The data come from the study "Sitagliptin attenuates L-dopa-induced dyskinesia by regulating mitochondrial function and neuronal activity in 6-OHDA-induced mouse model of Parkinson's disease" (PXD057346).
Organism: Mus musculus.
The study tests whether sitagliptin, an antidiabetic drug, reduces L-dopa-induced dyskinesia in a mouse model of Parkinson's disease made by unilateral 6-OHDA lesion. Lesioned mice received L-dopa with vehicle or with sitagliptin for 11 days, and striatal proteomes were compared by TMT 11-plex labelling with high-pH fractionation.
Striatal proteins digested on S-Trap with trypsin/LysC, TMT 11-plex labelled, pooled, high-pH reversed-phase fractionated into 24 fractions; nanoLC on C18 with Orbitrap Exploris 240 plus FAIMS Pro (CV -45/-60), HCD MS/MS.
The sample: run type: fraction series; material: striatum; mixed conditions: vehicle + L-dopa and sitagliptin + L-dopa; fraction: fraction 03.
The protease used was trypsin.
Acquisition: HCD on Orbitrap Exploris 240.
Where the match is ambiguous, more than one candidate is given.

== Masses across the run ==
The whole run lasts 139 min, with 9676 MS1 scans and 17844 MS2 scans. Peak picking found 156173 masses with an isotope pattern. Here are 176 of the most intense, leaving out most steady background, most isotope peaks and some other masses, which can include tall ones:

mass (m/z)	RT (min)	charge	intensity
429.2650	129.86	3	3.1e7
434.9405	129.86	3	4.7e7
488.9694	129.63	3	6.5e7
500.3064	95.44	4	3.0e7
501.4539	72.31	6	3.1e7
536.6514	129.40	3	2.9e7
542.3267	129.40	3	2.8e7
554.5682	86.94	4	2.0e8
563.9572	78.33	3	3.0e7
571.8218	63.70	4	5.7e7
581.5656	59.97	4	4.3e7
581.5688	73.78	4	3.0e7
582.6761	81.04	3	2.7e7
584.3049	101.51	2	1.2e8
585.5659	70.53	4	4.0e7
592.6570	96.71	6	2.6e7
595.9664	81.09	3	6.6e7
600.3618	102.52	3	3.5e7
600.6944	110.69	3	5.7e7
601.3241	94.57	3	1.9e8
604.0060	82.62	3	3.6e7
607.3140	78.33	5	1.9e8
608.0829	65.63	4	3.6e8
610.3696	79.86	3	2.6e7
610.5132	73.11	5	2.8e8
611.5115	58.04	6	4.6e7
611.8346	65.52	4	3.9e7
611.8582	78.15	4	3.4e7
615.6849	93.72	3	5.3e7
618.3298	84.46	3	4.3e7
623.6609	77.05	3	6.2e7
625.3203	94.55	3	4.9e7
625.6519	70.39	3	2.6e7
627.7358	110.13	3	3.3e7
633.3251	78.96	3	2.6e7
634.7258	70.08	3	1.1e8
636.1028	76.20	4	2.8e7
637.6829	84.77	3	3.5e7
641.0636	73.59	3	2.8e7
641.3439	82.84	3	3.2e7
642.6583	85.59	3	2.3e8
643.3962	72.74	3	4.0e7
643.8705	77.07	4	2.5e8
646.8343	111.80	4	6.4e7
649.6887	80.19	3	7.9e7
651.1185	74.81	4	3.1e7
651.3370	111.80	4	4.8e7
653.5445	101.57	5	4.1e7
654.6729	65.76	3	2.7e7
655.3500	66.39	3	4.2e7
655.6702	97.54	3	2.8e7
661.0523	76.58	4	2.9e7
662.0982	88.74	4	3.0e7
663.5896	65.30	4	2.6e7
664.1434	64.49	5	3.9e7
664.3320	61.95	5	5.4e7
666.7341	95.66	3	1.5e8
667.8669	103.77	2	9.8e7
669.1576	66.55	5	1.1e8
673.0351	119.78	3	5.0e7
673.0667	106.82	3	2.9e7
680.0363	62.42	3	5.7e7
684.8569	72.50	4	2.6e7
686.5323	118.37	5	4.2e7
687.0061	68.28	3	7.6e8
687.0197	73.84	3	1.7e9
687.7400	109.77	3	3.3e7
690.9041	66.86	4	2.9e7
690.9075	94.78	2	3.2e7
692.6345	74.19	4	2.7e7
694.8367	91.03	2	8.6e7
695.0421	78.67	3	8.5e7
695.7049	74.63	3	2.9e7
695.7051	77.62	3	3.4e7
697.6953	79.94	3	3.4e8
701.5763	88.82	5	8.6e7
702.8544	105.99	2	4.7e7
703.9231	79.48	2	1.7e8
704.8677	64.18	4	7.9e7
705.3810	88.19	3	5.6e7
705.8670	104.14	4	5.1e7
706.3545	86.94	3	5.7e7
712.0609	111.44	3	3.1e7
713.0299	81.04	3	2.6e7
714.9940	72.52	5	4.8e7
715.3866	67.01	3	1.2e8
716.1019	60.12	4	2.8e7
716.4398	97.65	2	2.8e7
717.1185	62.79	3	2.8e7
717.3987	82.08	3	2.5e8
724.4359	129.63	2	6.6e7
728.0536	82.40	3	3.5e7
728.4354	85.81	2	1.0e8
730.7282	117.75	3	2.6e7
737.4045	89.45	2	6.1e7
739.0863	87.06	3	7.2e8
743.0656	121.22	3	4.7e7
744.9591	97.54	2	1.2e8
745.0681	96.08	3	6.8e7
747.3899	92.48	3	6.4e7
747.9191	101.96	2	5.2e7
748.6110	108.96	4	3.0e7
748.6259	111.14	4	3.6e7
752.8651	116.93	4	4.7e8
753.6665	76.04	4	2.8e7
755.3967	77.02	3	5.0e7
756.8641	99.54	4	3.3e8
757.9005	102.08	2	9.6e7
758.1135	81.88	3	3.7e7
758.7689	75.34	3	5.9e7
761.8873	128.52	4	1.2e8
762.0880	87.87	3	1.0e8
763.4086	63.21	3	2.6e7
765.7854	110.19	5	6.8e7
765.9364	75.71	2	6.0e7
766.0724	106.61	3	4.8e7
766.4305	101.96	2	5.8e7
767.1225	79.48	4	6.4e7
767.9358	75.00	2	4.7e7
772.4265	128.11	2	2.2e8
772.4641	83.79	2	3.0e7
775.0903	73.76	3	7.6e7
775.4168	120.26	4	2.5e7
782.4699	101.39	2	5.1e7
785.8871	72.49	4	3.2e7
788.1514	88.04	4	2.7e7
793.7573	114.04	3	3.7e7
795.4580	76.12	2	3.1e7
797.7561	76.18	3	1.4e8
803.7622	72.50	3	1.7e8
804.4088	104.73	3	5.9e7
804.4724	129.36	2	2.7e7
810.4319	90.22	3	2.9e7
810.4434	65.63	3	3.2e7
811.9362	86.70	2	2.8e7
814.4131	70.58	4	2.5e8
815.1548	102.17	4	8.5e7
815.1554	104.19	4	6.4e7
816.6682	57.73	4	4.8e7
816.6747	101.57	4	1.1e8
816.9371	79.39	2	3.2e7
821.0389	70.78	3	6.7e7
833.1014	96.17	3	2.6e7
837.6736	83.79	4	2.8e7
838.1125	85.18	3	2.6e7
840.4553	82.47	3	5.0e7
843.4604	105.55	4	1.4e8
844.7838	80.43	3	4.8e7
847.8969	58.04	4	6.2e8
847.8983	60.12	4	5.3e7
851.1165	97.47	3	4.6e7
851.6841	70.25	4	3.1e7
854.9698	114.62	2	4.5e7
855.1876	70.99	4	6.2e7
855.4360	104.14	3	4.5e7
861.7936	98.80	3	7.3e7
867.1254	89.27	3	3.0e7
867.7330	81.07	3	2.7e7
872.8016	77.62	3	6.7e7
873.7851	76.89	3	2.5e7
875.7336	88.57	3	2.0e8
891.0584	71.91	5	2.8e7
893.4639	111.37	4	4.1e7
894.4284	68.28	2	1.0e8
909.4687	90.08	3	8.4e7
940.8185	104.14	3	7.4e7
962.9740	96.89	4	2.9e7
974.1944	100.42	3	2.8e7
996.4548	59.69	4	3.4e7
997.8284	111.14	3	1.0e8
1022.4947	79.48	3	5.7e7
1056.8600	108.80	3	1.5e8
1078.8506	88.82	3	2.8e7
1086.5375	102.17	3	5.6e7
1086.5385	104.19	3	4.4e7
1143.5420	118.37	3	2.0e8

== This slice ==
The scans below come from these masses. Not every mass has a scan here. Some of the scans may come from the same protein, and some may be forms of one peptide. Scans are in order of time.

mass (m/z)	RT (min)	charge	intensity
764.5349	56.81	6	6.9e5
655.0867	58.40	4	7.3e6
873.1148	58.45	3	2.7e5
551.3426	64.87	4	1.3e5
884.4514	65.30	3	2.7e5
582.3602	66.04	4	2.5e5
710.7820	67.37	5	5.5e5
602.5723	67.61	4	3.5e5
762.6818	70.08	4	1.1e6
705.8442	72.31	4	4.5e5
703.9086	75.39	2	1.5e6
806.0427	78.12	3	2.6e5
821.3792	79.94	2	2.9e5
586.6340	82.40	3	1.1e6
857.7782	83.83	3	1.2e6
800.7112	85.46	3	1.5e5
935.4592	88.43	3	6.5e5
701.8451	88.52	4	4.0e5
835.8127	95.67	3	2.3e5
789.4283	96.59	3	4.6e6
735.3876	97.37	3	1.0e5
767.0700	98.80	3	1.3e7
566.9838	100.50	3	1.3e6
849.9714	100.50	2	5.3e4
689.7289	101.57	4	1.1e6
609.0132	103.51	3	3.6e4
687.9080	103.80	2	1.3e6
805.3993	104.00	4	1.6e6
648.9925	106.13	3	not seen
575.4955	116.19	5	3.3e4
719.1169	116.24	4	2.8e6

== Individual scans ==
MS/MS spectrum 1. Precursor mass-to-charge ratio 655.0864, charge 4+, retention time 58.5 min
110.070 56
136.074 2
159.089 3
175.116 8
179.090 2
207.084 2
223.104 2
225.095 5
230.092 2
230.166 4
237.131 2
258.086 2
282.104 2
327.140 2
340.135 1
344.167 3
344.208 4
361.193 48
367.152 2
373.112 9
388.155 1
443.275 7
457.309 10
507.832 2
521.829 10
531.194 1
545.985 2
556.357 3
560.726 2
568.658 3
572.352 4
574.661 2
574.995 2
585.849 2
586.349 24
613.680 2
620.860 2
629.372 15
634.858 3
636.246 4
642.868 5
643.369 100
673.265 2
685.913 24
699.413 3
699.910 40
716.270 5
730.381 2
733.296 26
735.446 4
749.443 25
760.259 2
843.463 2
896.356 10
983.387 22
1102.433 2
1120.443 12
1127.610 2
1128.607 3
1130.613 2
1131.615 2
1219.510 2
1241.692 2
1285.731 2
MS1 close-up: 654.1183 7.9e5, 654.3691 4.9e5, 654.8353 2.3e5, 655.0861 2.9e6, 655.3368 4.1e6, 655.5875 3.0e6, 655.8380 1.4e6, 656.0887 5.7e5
Peak identities: 110.07 immonium H, 136.07 immonium Y, 159.09 immonium W, 175.12 y1, 207.08 internal HS-H2O, 225.10 internal HS, 230.09 internal PC[Carbamidomethyl]-CO, 230.17 intact tag, 237.13 internal VH, 258.09 internal PC[Carbamidomethyl], 344.17 y2-NH3, 344.21 b1, 361.19 y2, 367.15 y5++, 373.11 internal PC[Carbamidomethyl]D, 388.16 internal HSY, 443.28 b2, 457.31 b4++, 521.83 b5++, 556.36 b3, 560.73 y8++, 574.66 b11+++, 575.00 b11+++ isotope, 586.35 b6++, 634.86 b7-NH3++, 636.25 y4, 643.37 b7++, 699.91 b8++, 716.27 y5-NH3, 730.38 internal K[TMT6plex]EEN, 733.30 y5, 749.44 b9++, 896.36 y6, 983.39 y7, 1102.43 y8-H2O, 1120.44 y8, 1219.51 y9, 1285.73 b7
Sequence: [TMT6plex]-NVLK[TMT6plex]EENIVHSYPC[Carbamidomethyl]DWR
Confidence: 99%
Competing matches: nothing close
Protein: Isoleucine--tRNA ligase, mitochondrial (Iars2, Q8BIJ6)

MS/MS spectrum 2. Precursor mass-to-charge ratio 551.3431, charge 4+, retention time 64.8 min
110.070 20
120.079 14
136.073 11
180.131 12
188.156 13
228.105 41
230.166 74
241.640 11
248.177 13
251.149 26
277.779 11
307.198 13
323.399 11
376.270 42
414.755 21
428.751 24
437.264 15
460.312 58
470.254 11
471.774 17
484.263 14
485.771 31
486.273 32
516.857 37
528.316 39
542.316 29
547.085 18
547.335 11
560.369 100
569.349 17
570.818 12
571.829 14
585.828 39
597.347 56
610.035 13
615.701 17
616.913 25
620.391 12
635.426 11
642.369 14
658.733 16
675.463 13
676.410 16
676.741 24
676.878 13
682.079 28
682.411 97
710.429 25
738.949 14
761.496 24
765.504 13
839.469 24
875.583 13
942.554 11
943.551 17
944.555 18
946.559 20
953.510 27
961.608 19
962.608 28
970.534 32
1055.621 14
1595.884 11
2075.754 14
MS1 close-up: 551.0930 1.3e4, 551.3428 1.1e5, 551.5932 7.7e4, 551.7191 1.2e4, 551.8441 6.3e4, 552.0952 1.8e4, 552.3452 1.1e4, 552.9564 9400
Peak identities: 230.17 intact tag, 251.15 b2++, 376.27 y1, 428.75 b5++, 460.31 y4++, 470.25 internal ILEN, 484.26 b2-NH3, 485.77 b6++, 486.27 b6++ isotope, 516.86 y5++, 542.32 b7++, 547.09 precursor-NH3++++, 547.34 precursor-NH3++++ isotope, 560.37 y6++, 585.83 b8++, 597.35 b3-NH3, 616.91 y7++, 642.37 b9++, 676.88 b10-H2O++, 710.43 b4-NH3, 839.47 b5-NH3, 953.51 b6-NH3, 970.53 b6
Sequence: [TMT6plex]-DRILENISLSVK[TMT6plex]K[TMT6plex]
Confidence: 99%
Competing matches: nothing close
Protein: Pleckstrin homology domain-containing family M member 2 (Plekhm2, Q80TQ5)

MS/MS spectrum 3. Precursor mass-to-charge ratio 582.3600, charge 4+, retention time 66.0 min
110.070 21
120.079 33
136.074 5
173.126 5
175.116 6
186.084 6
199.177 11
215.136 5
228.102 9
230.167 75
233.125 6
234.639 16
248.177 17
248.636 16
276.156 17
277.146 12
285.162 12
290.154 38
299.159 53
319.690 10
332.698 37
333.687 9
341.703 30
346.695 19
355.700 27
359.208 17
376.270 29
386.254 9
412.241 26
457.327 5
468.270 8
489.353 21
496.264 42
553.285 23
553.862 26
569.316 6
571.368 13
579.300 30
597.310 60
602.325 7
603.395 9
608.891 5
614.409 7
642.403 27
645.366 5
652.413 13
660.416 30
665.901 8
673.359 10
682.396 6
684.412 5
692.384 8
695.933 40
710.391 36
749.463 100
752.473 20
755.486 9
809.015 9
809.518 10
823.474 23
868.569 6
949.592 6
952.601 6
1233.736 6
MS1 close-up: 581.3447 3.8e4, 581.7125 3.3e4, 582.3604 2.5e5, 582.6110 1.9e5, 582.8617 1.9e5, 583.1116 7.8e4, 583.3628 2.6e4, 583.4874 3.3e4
Peak identities: 110.07 immonium H, 136.07 immonium Y, 186.08 internal AN, 215.14 internal TI, 230.17 intact tag, 248.64 b2++, 290.15 b3-H2O++, 299.16 b3++, 346.70 b4-H2O++, 355.70 b4++, 359.21 b1, 376.27 y1, 412.24 b5++, 457.33 internal VK[TMT6plex], 468.27 a2, 489.35 y2, 496.26 b2, 553.86 y5++, 569.32 a3, 571.37 internal NVK[TMT6plex], 579.30 b3-H2O, 597.31 b3, 603.40 y6++, 642.40 internal ANVK[TMT6plex], 652.41 y3, 660.42 y7++, 682.40 a4, 692.38 b4-H2O, 695.93 y8++, 710.39 b4, 749.46 y4, 752.47 y9++, 809.02 y10++, 809.52 y10++ isotope, 823.47 b5
Sequence: [TMT6plex]-EHTILIANVK[TMT6plex]PYLK[TMT6plex]
Confidence: 99%
Competing matches: nothing close
Protein: Protocadherin 17 (Pcdh17, Q5HZI5)

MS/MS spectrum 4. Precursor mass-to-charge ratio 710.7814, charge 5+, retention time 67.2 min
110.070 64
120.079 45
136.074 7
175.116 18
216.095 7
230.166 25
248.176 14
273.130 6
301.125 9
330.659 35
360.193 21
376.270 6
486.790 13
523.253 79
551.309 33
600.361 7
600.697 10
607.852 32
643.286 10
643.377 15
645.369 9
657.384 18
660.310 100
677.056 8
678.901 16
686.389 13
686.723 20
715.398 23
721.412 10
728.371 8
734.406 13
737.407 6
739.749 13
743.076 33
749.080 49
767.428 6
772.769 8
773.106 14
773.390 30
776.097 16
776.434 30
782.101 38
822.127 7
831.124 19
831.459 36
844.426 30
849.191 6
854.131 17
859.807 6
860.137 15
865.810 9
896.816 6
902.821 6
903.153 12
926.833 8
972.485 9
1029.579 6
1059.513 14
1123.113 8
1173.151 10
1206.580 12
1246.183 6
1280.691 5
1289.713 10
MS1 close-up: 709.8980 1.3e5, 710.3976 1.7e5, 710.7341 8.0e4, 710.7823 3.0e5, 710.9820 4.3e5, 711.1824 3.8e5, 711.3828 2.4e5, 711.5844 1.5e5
Peak identities: 110.07 immonium H, 120.08 immonium F, 136.07 immonium Y, 175.12 y1, 216.10 internal SQ, 230.17 intact tag, 273.13 internal HY-CO, 301.13 internal HY, 330.66 y5++, 360.19 y3, 486.79 b4++, 523.25 y4, 551.31 b5++, 600.36 b9+++, 600.70 b9+++ isotope, 607.85 b6++, 643.29 y5-NH3, 643.38 b10+++, 657.38 b7++, 660.31 y5, 686.39 b11+++, 686.72 b11+++ isotope, 715.40 b12+++, 721.41 b8++, 749.08 b13+++, 773.39 y6, 782.10 b14+++, 831.12 b15+++, 831.46 b15+++ isotope, 844.43 y7, 860.14 b16+++, 902.82 b17+++, 903.15 b17+++ isotope, 972.49 y8, 1059.51 y9, 1123.11 b13++, 1206.58 y10, 1246.18 b15++, 1280.69 b16-H2O++
Sequence: [TMT6plex]-EK[TMT6plex]QQELVQK[TMT6plex]EESTVFSQAIHYANR
Confidence: 99%
Competing matches: nothing close
Protein: Myotubularin-related protein 5 (Sbf1, Q6ZPE2)

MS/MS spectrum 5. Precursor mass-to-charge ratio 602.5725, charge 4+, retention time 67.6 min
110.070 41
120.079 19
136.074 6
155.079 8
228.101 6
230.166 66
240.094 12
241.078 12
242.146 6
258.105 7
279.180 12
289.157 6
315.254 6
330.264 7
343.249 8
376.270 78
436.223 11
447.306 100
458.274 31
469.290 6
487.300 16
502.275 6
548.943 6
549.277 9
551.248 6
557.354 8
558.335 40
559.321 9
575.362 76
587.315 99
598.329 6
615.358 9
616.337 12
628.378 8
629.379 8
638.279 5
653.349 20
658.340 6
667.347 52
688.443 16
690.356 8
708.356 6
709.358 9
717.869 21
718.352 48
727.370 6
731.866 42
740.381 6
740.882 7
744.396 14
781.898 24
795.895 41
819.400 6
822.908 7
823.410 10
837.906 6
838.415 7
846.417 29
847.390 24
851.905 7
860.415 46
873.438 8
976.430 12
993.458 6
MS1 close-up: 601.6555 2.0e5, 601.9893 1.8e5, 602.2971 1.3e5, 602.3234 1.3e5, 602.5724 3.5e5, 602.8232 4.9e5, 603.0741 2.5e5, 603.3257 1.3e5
Peak identities: 230.17 intact tag, 240.09 internal EQ-H2O, 242.15 internal LQ, 258.11 internal EQ, 315.25 a1, 343.25 b1, 376.27 y1, 447.31 y2, 458.27 b2, 469.29 internal EK[TMT6plex]-H2O, 487.30 internal EK[TMT6plex], 557.35 y3-H2O, 558.34 y3-NH3, 559.32 a3, 575.36 y3, 587.32 b3, 598.33 internal EEK[TMT6plex]-H2O, 615.36 internal K[TMT6plex]EQ, 616.34 internal EEK[TMT6plex], 658.34 b7-H2O++, 667.35 b7++, 688.44 y4, 690.36 a4, 718.35 b4, 731.87 b8++, 744.40 internal EK[TMT6plex]EQ, 795.90 b9++, 819.40 a5, 847.39 b5, 851.91 b10-NH3++, 860.42 b10++, 976.43 b6
Sequence: [TMT6plex]-IDEMEEK[TMT6plex]EQELQAK[TMT6plex]
Confidence: 99%
Competing matches: nothing close
Protein: Sarcolemmal membrane-associated protein (Slmap, Q3URD3)

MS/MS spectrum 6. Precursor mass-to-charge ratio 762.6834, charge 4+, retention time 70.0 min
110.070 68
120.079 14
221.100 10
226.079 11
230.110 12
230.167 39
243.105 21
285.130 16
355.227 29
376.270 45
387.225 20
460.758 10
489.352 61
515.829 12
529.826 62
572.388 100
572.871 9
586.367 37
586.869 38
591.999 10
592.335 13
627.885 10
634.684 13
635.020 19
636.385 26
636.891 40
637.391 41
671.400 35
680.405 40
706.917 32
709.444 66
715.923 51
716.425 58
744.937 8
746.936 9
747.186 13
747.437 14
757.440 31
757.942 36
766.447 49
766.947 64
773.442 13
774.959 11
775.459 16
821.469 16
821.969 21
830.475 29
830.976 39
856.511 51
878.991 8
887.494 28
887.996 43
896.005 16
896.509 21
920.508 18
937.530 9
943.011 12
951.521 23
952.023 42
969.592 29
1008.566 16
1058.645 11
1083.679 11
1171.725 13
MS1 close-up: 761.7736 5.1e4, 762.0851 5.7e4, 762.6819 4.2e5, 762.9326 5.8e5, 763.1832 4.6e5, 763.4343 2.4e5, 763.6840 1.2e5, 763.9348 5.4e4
Peak identities: 110.07 immonium H, 120.08 immonium F, 230.11 internal QT, 230.17 intact tag, 243.11 internal QN, 285.13 internal FH, 355.23 y4-CH4SO++, 376.27 y1, 387.23 y4++, 460.76 y5++, 489.35 y2, 529.83 b5++, 572.39 y3-CH4SO, 586.37 b6++, 586.87 b6++ isotope, 627.89 b7-H2O++, 636.39 y3, 636.89 b7++, 637.39 b7++ isotope, 671.40 b8-H2O++, 680.41 b8++, 706.92 b9-H2O++, 709.44 y4-CH4SO, 715.92 b9++, 716.43 b9++ isotope, 757.44 b10-H2O++, 757.94 b10-H2O++ isotope, 766.45 b10++, 766.95 b10++ isotope, 773.44 y4, 821.47 b11-H2O++, 821.97 b11-NH3++, 830.48 b11++, 830.98 b11++ isotope, 856.51 y5-CH4SO, 887.49 b12++, 888.00 b12++ isotope, 920.51 y5, 943.01 b13-NH3++, 951.52 b13++, 952.02 b13++ isotope, 969.59 y6-CH4SO, 1058.65 b5, 1171.73 b6
Sequence: [TMT6plex]-LK[TMT6plex]QTEITSATQNQLLFHM[Oxidation]LK[TMT6plex]
Confidence: 99%
Competing matches: nothing close
Protein: Kinesin-like protein KIF21A (Kif21a, Q9QXL2)

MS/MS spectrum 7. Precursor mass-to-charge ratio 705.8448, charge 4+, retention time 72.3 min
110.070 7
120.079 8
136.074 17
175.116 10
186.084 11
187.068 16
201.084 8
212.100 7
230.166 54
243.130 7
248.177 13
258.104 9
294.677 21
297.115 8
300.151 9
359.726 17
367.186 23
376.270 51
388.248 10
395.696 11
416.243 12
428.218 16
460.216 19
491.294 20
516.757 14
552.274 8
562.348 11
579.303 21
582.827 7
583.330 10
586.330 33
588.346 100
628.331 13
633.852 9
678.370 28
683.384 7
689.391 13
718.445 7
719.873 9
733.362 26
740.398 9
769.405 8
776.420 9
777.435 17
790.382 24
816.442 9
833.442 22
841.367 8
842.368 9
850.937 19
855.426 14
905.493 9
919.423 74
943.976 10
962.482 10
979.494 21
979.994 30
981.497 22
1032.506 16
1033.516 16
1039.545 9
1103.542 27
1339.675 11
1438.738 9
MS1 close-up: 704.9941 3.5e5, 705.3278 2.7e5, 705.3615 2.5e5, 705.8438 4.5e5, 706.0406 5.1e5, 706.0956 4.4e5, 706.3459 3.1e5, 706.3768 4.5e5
Peak identities: 186.08 internal GQ, 187.07 internal GE, 201.08 internal AE, 230.17 intact tag, 243.13 internal EL, 258.10 internal EGA, 294.68 y3++, 300.15 internal GEL, 376.27 y1, 491.29 y2, 586.33 b4, 588.35 y3, 689.39 y4, 733.36 b5, 776.42 y5, 790.38 b6, 833.44 y6, 855.43 b7-CH4SO, 919.42 b7, 962.48 y7, 1032.51 b8, 1033.52 y8, 1039.55 b9-CH4SO, 1103.54 b9
Sequence: [TMT6plex]-LAGDM[Oxidation]GELALEGAEGQAEGSTPDK[TMT6plex]
Confidence: 99%
Competing matches: nothing close
Protein: cAMP-dependent protein kinase inhibitor gamma (Pkig, O70139)

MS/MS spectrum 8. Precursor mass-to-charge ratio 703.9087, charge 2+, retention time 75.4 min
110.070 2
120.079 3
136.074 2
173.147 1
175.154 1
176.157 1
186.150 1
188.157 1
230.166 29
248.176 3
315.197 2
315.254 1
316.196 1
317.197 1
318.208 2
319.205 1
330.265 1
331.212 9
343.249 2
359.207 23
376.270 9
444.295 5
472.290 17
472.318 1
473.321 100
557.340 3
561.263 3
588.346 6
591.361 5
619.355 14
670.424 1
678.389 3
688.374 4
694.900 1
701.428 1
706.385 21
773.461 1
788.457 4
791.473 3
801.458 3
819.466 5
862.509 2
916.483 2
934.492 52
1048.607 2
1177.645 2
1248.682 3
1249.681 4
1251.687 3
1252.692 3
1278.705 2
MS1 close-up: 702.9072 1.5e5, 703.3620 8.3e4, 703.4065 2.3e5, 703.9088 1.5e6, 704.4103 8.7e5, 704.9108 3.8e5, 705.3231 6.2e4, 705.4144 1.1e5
Peak identities: 120.08 immonium F, 230.17 intact tag, 331.21 a1, 359.21 b1, 376.27 y1, 444.30 a2, 472.29 b2, 473.32 y2, 588.35 y3, 591.36 a3, 619.36 b3, 678.39 a4, 688.37 b4-H2O, 694.90 precursor-H2O++, 701.43 y4, 706.39 b4, 788.46 y5, 791.47 a5, 801.46 b5-H2O, 819.47 b5, 916.48 b6-H2O, 934.49 b6, 1048.61 y7
Sequence: [TMT6plex]-ELFSIDPK[TMT6plex]
Confidence: 99%
Competing matches: nothing close
Protein: Protocadherin 17 (Pcdh17, Q5HZI5)

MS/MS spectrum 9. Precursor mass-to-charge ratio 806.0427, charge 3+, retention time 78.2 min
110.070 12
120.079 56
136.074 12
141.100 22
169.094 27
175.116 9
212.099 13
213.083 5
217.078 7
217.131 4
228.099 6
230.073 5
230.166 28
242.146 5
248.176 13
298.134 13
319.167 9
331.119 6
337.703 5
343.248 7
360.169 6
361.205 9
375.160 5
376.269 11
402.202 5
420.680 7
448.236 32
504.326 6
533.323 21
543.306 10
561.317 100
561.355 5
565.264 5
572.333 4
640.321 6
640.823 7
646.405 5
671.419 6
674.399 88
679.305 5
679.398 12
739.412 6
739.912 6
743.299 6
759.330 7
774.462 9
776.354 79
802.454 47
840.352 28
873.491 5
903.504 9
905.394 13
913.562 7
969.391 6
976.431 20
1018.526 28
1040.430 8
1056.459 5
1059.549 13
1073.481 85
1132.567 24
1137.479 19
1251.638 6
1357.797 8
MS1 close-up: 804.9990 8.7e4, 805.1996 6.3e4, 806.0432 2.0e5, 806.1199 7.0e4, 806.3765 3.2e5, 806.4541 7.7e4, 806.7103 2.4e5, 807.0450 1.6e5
Peak identities: 120.08 immonium F, 136.07 immonium Y, 141.10 internal PA-CO, 169.09 internal PA, 175.12 y1, 212.10 internal PN, 217.08 internal TD, 230.07 internal DN, 230.17 intact tag, 242.15 internal IQ, 298.13 internal PAE, 319.17 y3, 331.12 internal TDN, 361.21 b1, 375.16 internal PNY, 402.20 y4-CH4SO, 420.68 y7++, 448.24 b2, 533.32 a3, 543.31 b3-H2O, 561.32 b3, 565.26 y5-CH4SO, 646.41 a4, 674.40 b4, 679.31 y6-CH4SO, 743.30 y6, 774.46 a5, 776.35 y7-CH4SO, 802.45 b5, 840.35 y7, 903.50 b6, 905.39 y8-CH4SO, 969.39 y8, 976.43 y17-NH3++, 1018.53 b7, 1040.43 y9, 1073.48 y10-CH4SO, 1132.57 b8, 1137.48 y10
Sequence: [TMT6plex]-MSIIQTDNFPAEPNYM[Oxidation]GSR
Confidence: 99%
Competing matches: nothing close
Protein: Protocadherin 17 (Pcdh17, Q5HZI5)

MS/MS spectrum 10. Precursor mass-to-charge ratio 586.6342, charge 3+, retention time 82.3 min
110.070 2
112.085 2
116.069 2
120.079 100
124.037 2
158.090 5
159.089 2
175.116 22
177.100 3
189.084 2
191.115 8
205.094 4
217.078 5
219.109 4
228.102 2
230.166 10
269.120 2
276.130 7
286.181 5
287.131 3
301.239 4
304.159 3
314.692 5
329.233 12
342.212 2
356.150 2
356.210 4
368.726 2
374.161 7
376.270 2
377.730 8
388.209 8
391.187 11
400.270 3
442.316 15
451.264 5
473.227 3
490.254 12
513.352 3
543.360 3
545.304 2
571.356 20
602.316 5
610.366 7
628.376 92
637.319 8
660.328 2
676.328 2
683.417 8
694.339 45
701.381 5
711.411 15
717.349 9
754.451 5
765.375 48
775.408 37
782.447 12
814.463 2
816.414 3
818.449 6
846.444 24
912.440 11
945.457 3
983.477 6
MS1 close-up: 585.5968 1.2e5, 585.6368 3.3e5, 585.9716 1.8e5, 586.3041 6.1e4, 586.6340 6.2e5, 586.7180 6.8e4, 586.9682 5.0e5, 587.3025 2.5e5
Peak identities: 112.09 immonium R-NH3, 120.08 immonium F, 158.09 y1-NH3, 175.12 y1, 177.10 internal GF-CO, 189.08 internal SE-CO, 191.12 internal AF-CO, 205.09 internal GF, 217.08 internal SE, 219.11 internal AF, 230.17 intact tag, 276.13 internal FAG, 287.13 y2-NH3, 301.24 a1, 304.16 y2, 329.23 b1, 374.16 y3-NH3, 391.19 y3, 442.32 b2, 473.23 y4-NH3, 490.25 y4, 543.36 a3, 571.36 b3, 610.37 b4-H2O, 628.38 b4, 637.32 y5, 676.33 y6-H2O, 694.34 y6, 711.41 b5-CH4SO, 765.38 y7, 775.41 b5, 782.45 b6-CH4SO, 818.45 a6, 846.44 b6, 912.44 y8, 983.48 y9
Sequence: [TMT6plex]-VLEGM[Oxidation]AFAGFVSER
Confidence: 99%
Competing matches: nothing close
Protein: Myotubularin-related protein 5 (Sbf1, Q6ZPE2)

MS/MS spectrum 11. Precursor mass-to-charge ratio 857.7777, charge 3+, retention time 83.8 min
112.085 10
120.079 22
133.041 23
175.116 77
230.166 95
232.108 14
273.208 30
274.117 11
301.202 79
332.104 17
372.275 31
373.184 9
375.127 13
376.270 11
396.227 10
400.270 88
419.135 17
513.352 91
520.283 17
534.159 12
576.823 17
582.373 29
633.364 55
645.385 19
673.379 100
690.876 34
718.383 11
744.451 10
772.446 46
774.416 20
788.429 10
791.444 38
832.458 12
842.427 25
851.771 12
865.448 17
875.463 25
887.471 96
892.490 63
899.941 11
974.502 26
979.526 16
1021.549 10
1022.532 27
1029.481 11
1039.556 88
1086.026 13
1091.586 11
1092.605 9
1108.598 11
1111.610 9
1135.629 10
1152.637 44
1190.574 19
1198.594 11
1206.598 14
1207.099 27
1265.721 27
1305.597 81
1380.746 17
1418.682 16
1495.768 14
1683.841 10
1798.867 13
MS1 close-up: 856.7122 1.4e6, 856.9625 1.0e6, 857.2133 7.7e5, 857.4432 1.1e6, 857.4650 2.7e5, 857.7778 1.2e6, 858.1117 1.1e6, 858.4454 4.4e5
Peak identities: 112.09 immonium R-NH3, 120.08 immonium F, 133.04 immonium C(cam), 175.12 y1, 230.17 intact tag, 273.21 a1, 274.12 internal LC[Carbamidomethyl], 301.20 b1, 332.10 internal TDD, 372.28 a2, 373.18 internal VLC[Carbamidomethyl], 375.13 internal C[Carbamidomethyl]VD, 396.23 y5++, 400.27 b2, 419.14 internal DSTD, 513.35 b3, 520.28 y7++, 576.82 y8++, 633.36 y9++, 645.39 a4, 673.38 b4, 690.88 y10++, 744.45 a5, 772.45 b5, 774.42 y5-NH3, 791.44 y5, 842.43 y13++, 851.77 precursor-NH3+++, 875.46 y6-NH3, 887.47 b6, 892.49 y6, 899.94 y14++, 974.50 b7, 1021.55 y7-H2O, 1022.53 y7-NH3, 1029.48 y16++, 1039.56 y7, 1086.03 y17++, 1152.64 y8, 1190.57 b9, 1198.59 b18++, 1265.72 y9, 1305.60 b10, 1380.75 y10, 1418.68 b11, 1495.77 y11, 1683.84 y13, 1798.87 y14
Sequence: [TMT6plex]-AVLC[Carbamidomethyl]VDSTDDLLFTGSK[TMT6plex]DR as its M+1 isotope
Confidence: 99%
Competing matches: nothing close
Protein: Kinesin-like protein KIF21A (Kif21a, Q9QXL2)

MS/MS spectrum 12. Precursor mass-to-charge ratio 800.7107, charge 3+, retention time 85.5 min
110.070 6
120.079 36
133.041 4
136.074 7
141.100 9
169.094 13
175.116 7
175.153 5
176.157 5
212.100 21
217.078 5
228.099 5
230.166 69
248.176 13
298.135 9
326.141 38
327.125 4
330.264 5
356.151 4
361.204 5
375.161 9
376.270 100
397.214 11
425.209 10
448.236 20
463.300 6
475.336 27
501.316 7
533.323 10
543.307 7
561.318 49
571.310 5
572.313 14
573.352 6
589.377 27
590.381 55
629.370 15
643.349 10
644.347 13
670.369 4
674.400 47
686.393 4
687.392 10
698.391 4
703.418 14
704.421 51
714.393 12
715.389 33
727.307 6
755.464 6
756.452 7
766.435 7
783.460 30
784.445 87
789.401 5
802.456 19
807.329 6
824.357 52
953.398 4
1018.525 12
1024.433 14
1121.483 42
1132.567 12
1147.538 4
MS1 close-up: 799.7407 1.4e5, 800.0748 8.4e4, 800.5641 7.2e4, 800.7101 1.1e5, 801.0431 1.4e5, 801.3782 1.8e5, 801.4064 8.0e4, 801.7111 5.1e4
Against scan 9, this peptide measures about 16.00 Da lighter. Shared peaks include scan 9's b1, b2, b3, b4, b5, b7, b8 and y1. Shifted by that mass: that scan's y6 to 727.31, y7 to 824.36, y8 to 953.40, y9 to 1024.43, y10 to 1121.48.
Peak identities: 120.08 immonium F, 136.07 immonium Y, 175.12 y1, 230.17 intact tag, 298.14 y5-H2O++, 361.20 b1, 375.16 internal PNY, 448.24 b2, 533.32 a3, 543.31 b3-H2O, 561.32 b3, 674.40 b4, 727.31 y6, 784.45 b5-H2O, 802.46 b5, 807.33 y7-NH3, 824.36 y7, 953.40 y8, 1018.53 b7, 1024.43 y9, 1121.48 y10, 1132.57 b8
Sequence: [TMT6plex]-MSIIQTDNFPAEPNYMGSR
Confidence: 99%
Competing matches: nothing close
Protein: Protocadherin 17 (Pcdh17, Q5HZI5)

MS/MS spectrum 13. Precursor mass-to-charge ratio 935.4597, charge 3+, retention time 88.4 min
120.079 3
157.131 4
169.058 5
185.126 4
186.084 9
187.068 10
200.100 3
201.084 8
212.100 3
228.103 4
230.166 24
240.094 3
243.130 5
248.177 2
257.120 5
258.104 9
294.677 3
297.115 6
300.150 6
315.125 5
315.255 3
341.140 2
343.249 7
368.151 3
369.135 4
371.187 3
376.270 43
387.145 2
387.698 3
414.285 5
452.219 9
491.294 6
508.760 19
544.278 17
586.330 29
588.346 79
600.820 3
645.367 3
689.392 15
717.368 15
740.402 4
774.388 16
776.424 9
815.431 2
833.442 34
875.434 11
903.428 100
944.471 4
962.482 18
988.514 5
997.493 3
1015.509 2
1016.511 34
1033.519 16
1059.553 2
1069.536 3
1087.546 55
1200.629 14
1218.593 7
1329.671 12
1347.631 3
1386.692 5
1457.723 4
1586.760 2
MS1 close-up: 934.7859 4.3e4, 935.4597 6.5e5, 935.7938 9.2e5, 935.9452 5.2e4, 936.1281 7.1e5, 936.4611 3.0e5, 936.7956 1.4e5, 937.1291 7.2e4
Compared with scan 7, this peptide measures about 15.99 Da lighter. Recurring here: that scan's y2, y3, y3++, y4, y5, y6, y7 and y8. Shifted by that mass: that scan's b5 to 717.37, b6 to 774.39, b7 to 903.43, b8 to 1016.51, b9 to 1087.55.
Peak identities: 157.13 internal LA-CO, 169.06 internal GE-H2O, 185.13 internal LA, 186.08 internal GQ, 187.07 internal GE, 200.10 internal QA, 201.08 internal AE, 230.17 intact tag, 240.09 internal EGA-H2O, 243.13 internal EL, 257.12 internal GQA, 258.10 internal EGA, 294.68 y3++, 297.12 internal EGQ-H2O, 300.15 internal GEL, 315.13 internal EGQ, 315.26 a1, 343.25 b1, 371.19 internal GELA, 376.27 y1, 387.15 internal EGAE, 414.29 b2, 491.29 y2, 586.33 b4, 588.35 y3, 689.39 y4, 717.37 b5, 774.39 b6, 776.42 y5, 815.43 y6-H2O, 833.44 y6, 875.43 a7, 903.43 b7, 944.47 y7-H2O, 962.48 y7, 988.51 a8, 1015.51 y8-H2O, 1016.51 b8, 1033.52 y8, 1059.55 a9, 1069.54 b9-H2O, 1087.55 b9, 1200.63 b10, 1218.59 y10, 1329.67 b11, 1347.63 y11, 1386.69 b12, 1457.72 b13, 1586.76 b14
Sequence: [TMT6plex]-LAGDMGELALEGAEGQAEGSTPDK[TMT6plex]
Confidence: 99%
Competing matches: nothing close
Protein: cAMP-dependent protein kinase inhibitor gamma (Pkig, O70139)

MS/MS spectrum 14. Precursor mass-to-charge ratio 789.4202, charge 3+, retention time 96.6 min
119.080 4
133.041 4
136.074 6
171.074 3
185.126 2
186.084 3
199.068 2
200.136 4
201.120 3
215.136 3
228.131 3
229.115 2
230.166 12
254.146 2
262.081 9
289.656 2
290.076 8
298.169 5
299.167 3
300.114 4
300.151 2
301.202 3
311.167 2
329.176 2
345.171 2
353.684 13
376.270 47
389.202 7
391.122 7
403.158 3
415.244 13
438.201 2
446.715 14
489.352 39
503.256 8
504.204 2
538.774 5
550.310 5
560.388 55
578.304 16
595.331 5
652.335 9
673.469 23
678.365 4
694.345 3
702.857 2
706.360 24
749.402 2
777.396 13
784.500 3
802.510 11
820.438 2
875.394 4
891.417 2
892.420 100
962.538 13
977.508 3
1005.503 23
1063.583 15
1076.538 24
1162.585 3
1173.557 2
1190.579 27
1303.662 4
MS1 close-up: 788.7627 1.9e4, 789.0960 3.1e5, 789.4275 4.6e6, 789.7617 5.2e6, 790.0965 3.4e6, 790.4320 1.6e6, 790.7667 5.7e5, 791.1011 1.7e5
Peak identities: 133.04 immonium C(cam), 136.07 immonium Y, 185.13 internal LA, 186.08 internal AN, 200.14 internal NI-CO, 201.12 internal DL-CO, 215.14 internal IT, 228.13 internal NI, 229.12 internal DL, 230.17 intact tag, 262.08 internal TC[Carbamidomethyl], 290.08 internal C[Carbamidomethyl]E, 299.17 internal LAN, 300.15 internal ADL, 301.20 b1, 311.17 internal NIT-H2O, 329.18 internal NIT, 376.27 y1, 391.12 internal TC[Carbamidomethyl]E, 403.16 internal C[Carbamidomethyl]EI, 415.24 b2, 489.35 y2, 504.20 internal ITC[Carbamidomethyl]E, 550.31 a3, 560.39 y3, 578.30 b3, 673.47 y4, 678.37 a4, 706.36 b4, 749.40 a5, 777.40 b5, 784.50 y5-H2O, 802.51 y5, 875.39 b6-NH3, 892.42 b6, 962.54 y6, 977.51 a7, 1005.50 b7, 1063.58 y7, 1076.54 b8, 1162.59 a9, 1173.56 b9-NH3, 1190.58 b9, 1303.66 b10
Sequence: [TMT6plex]-ANYQADLANITC[Carbamidomethyl]EIAIK[TMT6plex]
Confidence: 99%
Competing matches: nothing close
Protein: Kinesin-like protein KIF21A (Kif21a, Q9QXL2)

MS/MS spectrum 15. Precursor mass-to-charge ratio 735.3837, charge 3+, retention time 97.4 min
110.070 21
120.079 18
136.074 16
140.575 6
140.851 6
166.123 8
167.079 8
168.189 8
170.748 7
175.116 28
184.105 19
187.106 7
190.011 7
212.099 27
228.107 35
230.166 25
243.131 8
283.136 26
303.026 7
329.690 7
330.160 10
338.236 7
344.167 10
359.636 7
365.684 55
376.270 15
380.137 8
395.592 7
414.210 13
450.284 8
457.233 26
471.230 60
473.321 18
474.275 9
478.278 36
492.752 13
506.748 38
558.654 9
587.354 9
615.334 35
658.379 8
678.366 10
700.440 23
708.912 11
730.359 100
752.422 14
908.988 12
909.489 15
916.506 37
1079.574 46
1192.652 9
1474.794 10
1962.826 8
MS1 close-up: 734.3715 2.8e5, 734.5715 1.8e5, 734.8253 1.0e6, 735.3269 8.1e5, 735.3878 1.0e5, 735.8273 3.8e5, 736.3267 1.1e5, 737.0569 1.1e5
Peak identities: 110.07 immonium H, 120.08 immonium F, 136.07 immonium Y, 175.12 y1, 184.11 internal PN-CO, 212.10 internal PN, 230.17 intact tag, 243.13 internal EL, 283.14 internal PNA, 330.16 internal SEL, 344.17 y2-NH3, 365.68 b4++, 380.14 internal YSE, 414.21 b5++, 450.28 a2, 471.23 b6++, 474.28 y3, 478.28 b2, 506.75 b7++, 587.35 y4, 615.33 b3, 700.44 y5, 730.36 b4, 916.51 y7, 1079.57 y8, 1192.65 y9, 1474.79 y12
Sequence: [TMT6plex]-TFHDPNAIYSELILWR
Confidence: 99%
Competing matches: nothing close
Protein: DmX-like protein 2 (Dmxl2, Q8BPN8)

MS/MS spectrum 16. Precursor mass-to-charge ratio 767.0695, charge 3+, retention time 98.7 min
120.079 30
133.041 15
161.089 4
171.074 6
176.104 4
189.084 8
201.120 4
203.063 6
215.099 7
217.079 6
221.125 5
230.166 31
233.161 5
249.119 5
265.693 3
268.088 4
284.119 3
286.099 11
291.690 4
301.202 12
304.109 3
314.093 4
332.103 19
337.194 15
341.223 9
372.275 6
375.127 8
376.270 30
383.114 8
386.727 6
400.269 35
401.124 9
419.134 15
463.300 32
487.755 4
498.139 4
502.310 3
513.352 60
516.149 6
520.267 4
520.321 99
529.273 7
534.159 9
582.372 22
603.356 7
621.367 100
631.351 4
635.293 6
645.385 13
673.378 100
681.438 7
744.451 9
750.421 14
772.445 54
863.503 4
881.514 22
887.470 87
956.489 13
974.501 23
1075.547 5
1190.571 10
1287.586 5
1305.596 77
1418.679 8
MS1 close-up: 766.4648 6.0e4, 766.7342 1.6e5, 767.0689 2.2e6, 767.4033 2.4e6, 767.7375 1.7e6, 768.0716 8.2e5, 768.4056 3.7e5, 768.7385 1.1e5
Peak identities: 120.08 immonium F, 133.04 immonium C(cam), 161.09 internal ST-CO, 171.07 internal ST-H2O, 189.08 internal ST, 203.06 internal DS, 215.10 internal VD, 217.08 internal TD, 221.13 internal FT-CO, 230.17 intact tag, 249.12 internal FT, 286.10 internal DST-H2O, 301.20 b1, 304.11 internal DST, 314.09 internal TDD-H2O, 332.10 internal TDD, 372.28 a2, 375.13 internal C[Carbamidomethyl]VD, 376.27 y1, 400.27 b2, 419.13 internal DSTD, 463.30 y2, 502.31 y3-H2O, 513.35 b3, 520.32 y3, 603.36 y4-H2O, 621.37 y4, 645.39 a4, 673.38 b4, 744.45 a5, 750.42 y5-H2O, 772.45 b5, 863.50 y6-H2O, 881.51 y6, 887.47 b6, 956.49 b7-H2O, 974.50 b7, 1075.55 b8, 1190.57 b9, 1287.59 b10-H2O, 1305.60 b10, 1418.68 b11
Sequence: [TMT6plex]-AVLC[Carbamidomethyl]VDSTDDLLFTGSK[TMT6plex]
Confidence: 99%
Competing matches: nothing close
Protein: Kinesin-like protein KIF21A (Kif21a, Q9QXL2)

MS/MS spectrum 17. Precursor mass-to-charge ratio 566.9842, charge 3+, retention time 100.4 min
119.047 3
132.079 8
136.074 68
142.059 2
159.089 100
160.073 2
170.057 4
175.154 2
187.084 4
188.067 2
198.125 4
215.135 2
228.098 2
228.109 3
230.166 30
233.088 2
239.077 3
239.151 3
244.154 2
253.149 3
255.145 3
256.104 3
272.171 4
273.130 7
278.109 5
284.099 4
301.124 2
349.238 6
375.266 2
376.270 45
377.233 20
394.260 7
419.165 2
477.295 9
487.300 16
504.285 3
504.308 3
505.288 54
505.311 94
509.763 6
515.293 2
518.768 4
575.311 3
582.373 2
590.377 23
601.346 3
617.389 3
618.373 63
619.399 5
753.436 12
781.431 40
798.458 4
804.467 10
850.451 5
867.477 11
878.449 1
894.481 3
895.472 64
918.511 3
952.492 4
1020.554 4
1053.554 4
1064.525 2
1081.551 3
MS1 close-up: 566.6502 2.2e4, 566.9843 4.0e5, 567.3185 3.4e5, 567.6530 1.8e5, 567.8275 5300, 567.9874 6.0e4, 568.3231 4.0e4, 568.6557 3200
Peak identities: 136.07 immonium Y, 159.09 immonium W, 230.17 intact tag, 244.15 y2-H2O++, 273.13 internal NW-CO, 278.11 internal YN, 301.12 internal NW, 349.24 a1, 376.27 y1, 377.23 b1, 477.30 a2, 487.30 y2-H2O, 505.29 b2, 505.31 y2, 590.38 a3, 601.35 b3-NH3, 618.37 b3, 753.44 a4, 781.43 b4, 804.47 y4, 867.48 a5, 878.45 b5-NH3, 895.47 b5, 918.51 y5, 1053.55 a6, 1064.53 b6-NH3, 1081.55 b6
Sequence: [TMT6plex]-FQLYNWLEK[TMT6plex]
Confidence: 99%
Competing matches: nothing close
Protein: DmX-like protein 2 (Dmxl2, Q8BPN8)

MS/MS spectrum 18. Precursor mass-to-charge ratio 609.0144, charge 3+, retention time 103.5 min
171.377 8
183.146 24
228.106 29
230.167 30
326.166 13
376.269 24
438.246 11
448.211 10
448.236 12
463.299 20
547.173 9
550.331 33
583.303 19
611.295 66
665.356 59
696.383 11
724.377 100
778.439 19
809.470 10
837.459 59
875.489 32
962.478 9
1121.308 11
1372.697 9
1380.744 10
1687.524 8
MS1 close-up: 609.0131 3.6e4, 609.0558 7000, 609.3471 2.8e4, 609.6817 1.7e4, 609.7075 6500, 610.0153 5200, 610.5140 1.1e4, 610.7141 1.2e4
Peak identities: 230.17 intact tag, 326.17 internal PLD, 376.27 y1, 438.25 y6++, 448.24 b2, 463.30 y2, 550.33 y3, 583.30 a3, 611.30 b3, 665.36 y4, 696.38 a4, 724.38 b4, 778.44 y5, 809.47 a5, 837.46 b5, 875.49 y6
Sequence: [TMT6plex]-MSYLLLPLDSSK[TMT6plex]
Confidence: 99%
Competing matches: nothing close
Protein: Myotubularin-related protein 5 (Sbf1, Q6ZPE2)

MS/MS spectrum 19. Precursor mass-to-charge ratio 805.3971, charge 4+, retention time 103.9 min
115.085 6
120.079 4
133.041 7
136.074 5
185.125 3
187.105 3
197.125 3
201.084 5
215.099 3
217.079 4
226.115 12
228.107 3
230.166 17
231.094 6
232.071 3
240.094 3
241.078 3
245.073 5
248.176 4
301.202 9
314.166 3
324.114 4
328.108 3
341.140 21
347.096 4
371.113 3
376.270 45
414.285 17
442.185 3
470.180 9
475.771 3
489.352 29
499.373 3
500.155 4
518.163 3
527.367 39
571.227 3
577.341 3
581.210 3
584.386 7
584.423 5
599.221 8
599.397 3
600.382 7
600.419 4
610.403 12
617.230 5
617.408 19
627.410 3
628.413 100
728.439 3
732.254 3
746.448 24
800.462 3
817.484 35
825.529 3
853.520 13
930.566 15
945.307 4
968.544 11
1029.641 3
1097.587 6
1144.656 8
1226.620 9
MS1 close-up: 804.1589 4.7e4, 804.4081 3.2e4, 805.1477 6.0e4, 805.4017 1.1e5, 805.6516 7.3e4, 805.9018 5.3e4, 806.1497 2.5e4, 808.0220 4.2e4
Peak identities: 133.04 immonium C(cam), 185.13 internal IA, 187.11 internal VD-CO, 201.08 internal AE, 215.10 internal VD, 217.08 internal DT, 226.12 internal PQ, 230.17 intact tag, 231.09 internal TE, 232.07 internal C[Carbamidomethyl]A, 245.07 internal DE, 301.20 b1, 314.17 internal VDV, 341.14 internal PQD, 347.10 internal C[Carbamidomethyl]AD, 376.27 y1, 414.29 b2, 442.19 internal TPQD, 470.18 internal PQDE, 489.35 y2, 499.37 a3, 527.37 b3, 599.22 internal PQDEE, 599.40 y3-H2O, 600.38 y3-NH3, 600.42 a4, 610.40 b4-H2O, 617.41 y3, 628.41 b4, 728.44 y4-H2O, 746.45 y4, 800.46 y5-NH3, 817.48 y5, 825.53 a6, 853.52 b6, 930.57 y6, 968.54 b7, 1029.64 y7, 1097.59 b8, 1144.66 y8, 1226.62 b9
Sequence: [TMT6plex]-ALLTPQDEEC[Carbamidomethyl]ADGDTEVDVIAEQLK[TMT6plex] as its M+1 isotope
Confidence: 99%
Competing matches: nothing close
Protein: DmX-like protein 2 (Dmxl2, Q8BPN8)

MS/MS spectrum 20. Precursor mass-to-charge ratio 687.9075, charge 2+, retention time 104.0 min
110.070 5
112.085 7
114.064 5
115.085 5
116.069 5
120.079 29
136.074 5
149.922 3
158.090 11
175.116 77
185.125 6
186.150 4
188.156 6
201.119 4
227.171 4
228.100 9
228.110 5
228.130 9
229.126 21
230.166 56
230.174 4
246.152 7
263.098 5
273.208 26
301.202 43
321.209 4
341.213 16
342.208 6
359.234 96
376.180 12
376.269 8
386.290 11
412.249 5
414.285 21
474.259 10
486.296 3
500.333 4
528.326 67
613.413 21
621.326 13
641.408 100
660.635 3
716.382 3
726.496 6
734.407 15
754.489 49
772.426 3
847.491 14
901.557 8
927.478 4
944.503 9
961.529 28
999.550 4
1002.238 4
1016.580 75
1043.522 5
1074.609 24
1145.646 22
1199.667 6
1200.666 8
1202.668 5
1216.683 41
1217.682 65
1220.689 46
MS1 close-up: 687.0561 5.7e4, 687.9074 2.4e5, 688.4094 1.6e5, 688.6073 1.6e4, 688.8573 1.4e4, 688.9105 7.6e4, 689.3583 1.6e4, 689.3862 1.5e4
Peak identities: 112.09 immonium R-NH3, 120.08 immonium F, 158.09 y1-NH3, 175.12 y1, 185.13 internal IA, 227.17 internal LL, 228.13 internal IN, 229.13 y2-NH3, 230.17 intact tag, 246.15 y2, 263.10 internal FD, 273.21 a1, 301.20 b1, 341.21 internal INL, 342.21 y3-NH3, 359.23 y3, 376.18 internal LFD, 386.29 a2, 414.29 b2, 474.26 y4, 500.33 a3, 528.33 b3, 613.41 a4, 621.33 y5, 641.41 b4, 726.50 a5, 734.41 y6, 754.49 b5, 847.49 y7, 901.56 b6, 944.50 y8-NH3, 961.53 y8, 999.55 b7-NH3, 1016.58 b7, 1074.61 y9
Sequence: [TMT6plex]-AINLLFDIAR
Confidence: 99%
Competing matches: nothing close
Protein: Protein zer-1 homolog (Zer1, Q80ZJ6)

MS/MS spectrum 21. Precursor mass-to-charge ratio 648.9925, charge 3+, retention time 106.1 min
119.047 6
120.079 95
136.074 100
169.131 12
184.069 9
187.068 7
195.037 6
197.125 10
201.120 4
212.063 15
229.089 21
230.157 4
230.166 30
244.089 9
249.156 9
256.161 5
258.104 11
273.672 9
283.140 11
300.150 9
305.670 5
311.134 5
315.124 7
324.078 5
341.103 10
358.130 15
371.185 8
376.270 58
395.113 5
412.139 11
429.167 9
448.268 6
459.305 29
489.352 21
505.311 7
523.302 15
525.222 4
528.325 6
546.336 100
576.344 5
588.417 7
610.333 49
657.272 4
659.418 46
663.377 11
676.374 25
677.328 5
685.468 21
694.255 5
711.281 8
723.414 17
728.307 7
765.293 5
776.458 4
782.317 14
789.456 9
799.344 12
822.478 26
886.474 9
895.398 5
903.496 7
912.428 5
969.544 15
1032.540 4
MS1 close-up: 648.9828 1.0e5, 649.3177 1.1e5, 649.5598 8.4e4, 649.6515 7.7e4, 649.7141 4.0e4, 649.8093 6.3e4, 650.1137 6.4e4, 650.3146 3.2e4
Peak identities: 120.08 immonium F, 136.07 immonium Y, 187.07 internal DA, 201.12 internal LS, 212.06 b2-NH3, 229.09 b2, 230.17 intact tag, 244.09 internal NE, 256.16 internal AAL, 258.10 internal DAA, 273.67 y3-CH4SO++, 283.14 internal FY-CO, 300.15 internal ALD, 305.67 y3++, 311.13 internal FY, 315.12 internal NEA, 341.10 b3-NH3, 358.13 b3, 371.19 internal ALDA, 376.27 y1, 412.14 b4-NH3, 429.17 b4, 459.31 y2-CH4SO, 523.30 y2, 525.22 b5-NH3, 546.34 y3-CH4SO, 610.33 y3, 657.27 b6, 659.42 y4-CH4SO, 711.28 b7-NH3, 723.41 y4, 728.31 b7, 782.32 b8-NH3, 799.34 b8, 822.48 y5-CH4SO, 886.47 y5, 895.40 b9-NH3, 912.43 b9, 969.54 y6-CH4SO
Sequence: NNEALDAALFYLSM[Oxidation]K[TMT6plex]
Confidence: 99%
Competing matches: nothing close
Protein: DmX-like protein 2 (Dmxl2, Q8BPN8)

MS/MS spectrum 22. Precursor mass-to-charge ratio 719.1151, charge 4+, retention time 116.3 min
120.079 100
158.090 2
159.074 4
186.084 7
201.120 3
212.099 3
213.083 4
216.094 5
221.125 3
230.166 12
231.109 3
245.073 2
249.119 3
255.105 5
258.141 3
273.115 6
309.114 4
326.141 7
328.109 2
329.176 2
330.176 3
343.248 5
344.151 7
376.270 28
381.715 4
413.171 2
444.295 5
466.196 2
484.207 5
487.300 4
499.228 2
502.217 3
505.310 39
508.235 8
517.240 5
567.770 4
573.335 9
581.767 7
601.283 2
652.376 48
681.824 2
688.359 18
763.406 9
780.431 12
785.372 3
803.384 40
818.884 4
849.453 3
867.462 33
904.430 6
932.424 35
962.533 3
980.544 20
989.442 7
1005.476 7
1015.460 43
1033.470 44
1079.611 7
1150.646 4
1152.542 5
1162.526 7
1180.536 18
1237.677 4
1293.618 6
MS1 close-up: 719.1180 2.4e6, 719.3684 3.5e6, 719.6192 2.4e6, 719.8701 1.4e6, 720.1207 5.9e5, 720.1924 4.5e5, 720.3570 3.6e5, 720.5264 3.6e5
Peak identities: 120.08 immonium F, 158.09 internal AN-CO, 159.07 internal SA, 186.08 internal AN, 201.12 internal LS, 216.09 internal SQ, 221.13 internal TF-CO, 230.17 intact tag, 231.11 internal TF-H2O, 245.07 internal ED, 249.12 internal TF, 255.11 internal SAN-H2O, 258.14 internal SAV, 273.12 internal SAN, 329.18 internal LSQ, 343.25 b1, 344.15 internal SANA, 376.27 y1, 381.72 y4-H2O++, 444.30 b2, 487.30 y2-H2O, 505.31 y2, 573.34 b3, 652.38 y3, 688.36 b4, 763.41 y4-NH3, 780.43 y4, 785.37 b5-H2O, 803.38 b5, 849.45 y5-H2O, 867.46 y5, 904.43 a6, 932.42 b6, 962.53 y6-H2O, 980.54 y6, 1005.48 a7, 1015.46 b7-H2O, 1033.47 b7, 1079.61 y7, 1150.65 y8, 1152.54 a8, 1162.53 b8-H2O, 1180.54 b8, 1237.68 y9, 1293.62 b9
Sequence: [TMT6plex]-LTEDDETFLSANASAVLSQFEK[TMT6plex]
Confidence: 99%
Competing matches: nothing close
Protein: Protein LZIC (Lzic, Q8K3C3)

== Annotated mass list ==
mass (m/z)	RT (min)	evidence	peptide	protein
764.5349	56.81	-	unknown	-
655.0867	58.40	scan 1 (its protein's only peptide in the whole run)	[TMT6plex]-NVLK[TMT6plex]EENIVHSYPC[Carbamidomethyl]DWR	Iars2 (rests on one peptide)
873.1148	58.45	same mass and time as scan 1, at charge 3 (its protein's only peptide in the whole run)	[TMT6plex]-NVLK[TMT6plex]EENIVHSYPC[Carbamidomethyl]DWR	Iars2 (rests on one peptide)
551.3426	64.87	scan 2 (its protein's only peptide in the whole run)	[TMT6plex]-DRILENISLSVK[TMT6plex]K[TMT6plex]	Plekhm2 (rests on one peptide)
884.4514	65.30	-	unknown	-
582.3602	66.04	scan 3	[TMT6plex]-EHTILIANVK[TMT6plex]PYLK[TMT6plex]	Pcdh17
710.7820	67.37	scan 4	[TMT6plex]-EK[TMT6plex]QQELVQK[TMT6plex]EESTVFSQAIHYANR	Sbf1
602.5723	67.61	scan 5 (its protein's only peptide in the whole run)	[TMT6plex]-IDEMEEK[TMT6plex]EQELQAK[TMT6plex]	Slmap (rests on one peptide)
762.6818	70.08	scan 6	[TMT6plex]-LK[TMT6plex]QTEITSATQNQLLFHM[Oxidation]LK[TMT6plex]	Kif21a
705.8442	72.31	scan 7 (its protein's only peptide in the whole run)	[TMT6plex]-LAGDM[Oxidation]GELALEGAEGQAEGSTPDK[TMT6plex]	Pkig (rests on one peptide)
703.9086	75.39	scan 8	[TMT6plex]-ELFSIDPK[TMT6plex]	Pcdh17
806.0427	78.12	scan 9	[TMT6plex]-MSIIQTDNFPAEPNYM[Oxidation]GSR	Pcdh17
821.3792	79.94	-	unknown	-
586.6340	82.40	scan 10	[TMT6plex]-VLEGM[Oxidation]AFAGFVSER	Sbf1
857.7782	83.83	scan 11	[TMT6plex]-AVLC[Carbamidomethyl]VDSTDDLLFTGSK[TMT6plex]DR as its M+1 isotope	Kif21a
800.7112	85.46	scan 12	[TMT6plex]-MSIIQTDNFPAEPNYMGSR	Pcdh17
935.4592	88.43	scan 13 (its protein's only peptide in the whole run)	[TMT6plex]-LAGDMGELALEGAEGQAEGSTPDK[TMT6plex]	Pkig (rests on one peptide)
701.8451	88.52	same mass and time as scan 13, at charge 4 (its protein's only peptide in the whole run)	[TMT6plex]-LAGDMGELALEGAEGQAEGSTPDK[TMT6plex]	Pkig (rests on one peptide)
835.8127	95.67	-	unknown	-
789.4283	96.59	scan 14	[TMT6plex]-ANYQADLANITC[Carbamidomethyl]EIAIK[TMT6plex]	Kif21a
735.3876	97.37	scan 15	[TMT6plex]-TFHDPNAIYSELILWR	Dmxl2
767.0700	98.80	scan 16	[TMT6plex]-AVLC[Carbamidomethyl]VDSTDDLLFTGSK[TMT6plex]	Kif21a
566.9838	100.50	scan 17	[TMT6plex]-FQLYNWLEK[TMT6plex]	Dmxl2
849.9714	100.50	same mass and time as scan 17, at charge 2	[TMT6plex]-FQLYNWLEK[TMT6plex]	Dmxl2
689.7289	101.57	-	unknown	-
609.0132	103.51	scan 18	[TMT6plex]-MSYLLLPLDSSK[TMT6plex]	Sbf1
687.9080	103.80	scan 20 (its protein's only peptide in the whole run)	[TMT6plex]-AINLLFDIAR	Zer1 (rests on one peptide)
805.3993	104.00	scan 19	[TMT6plex]-ALLTPQDEEC[Carbamidomethyl]ADGDTEVDVIAEQLK[TMT6plex] as its M+1 isotope	Dmxl2
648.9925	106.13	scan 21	NNEALDAALFYLSM[Oxidation]K[TMT6plex]	Dmxl2
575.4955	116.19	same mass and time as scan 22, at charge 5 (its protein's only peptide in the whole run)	[TMT6plex]-LTEDDETFLSANASAVLSQFEK[TMT6plex]	Lzic (rests on one peptide)
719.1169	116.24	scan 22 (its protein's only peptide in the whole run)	[TMT6plex]-LTEDDETFLSANASAVLSQFEK[TMT6plex]	Lzic (rests on one peptide)

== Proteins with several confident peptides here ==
- Scans 3, 8, 9 and 12: 3 peptides of Protocadherin 17 (Pcdh17, Q5HZI5). These scans cover residues 293-300, 849-867 and 1005-1018 of its 1157 residues.
- Scans 4, 10 and 18: 3 peptides of Myotubularin-related protein 5 (Sbf1, Q6ZPE2). These scans cover residues 419-432 and 740-775 of its 1867 residues.
- Scans 6, 11, 14 and 16: 4 peptides of Kinesin-like protein KIF21A (Kif21a, Q9QXL2). These scans cover residues 643-659, 1071-1090 and 1347-1365 of its 1672 residues.
- Scans 15, 17, 19 and 21: 4 peptides of DmX-like protein 2 (Dmxl2, Q8BPN8). These scans cover residues 713-728, 1659-1673, 2014-2038 and 2066-2074 of its 3032 residues.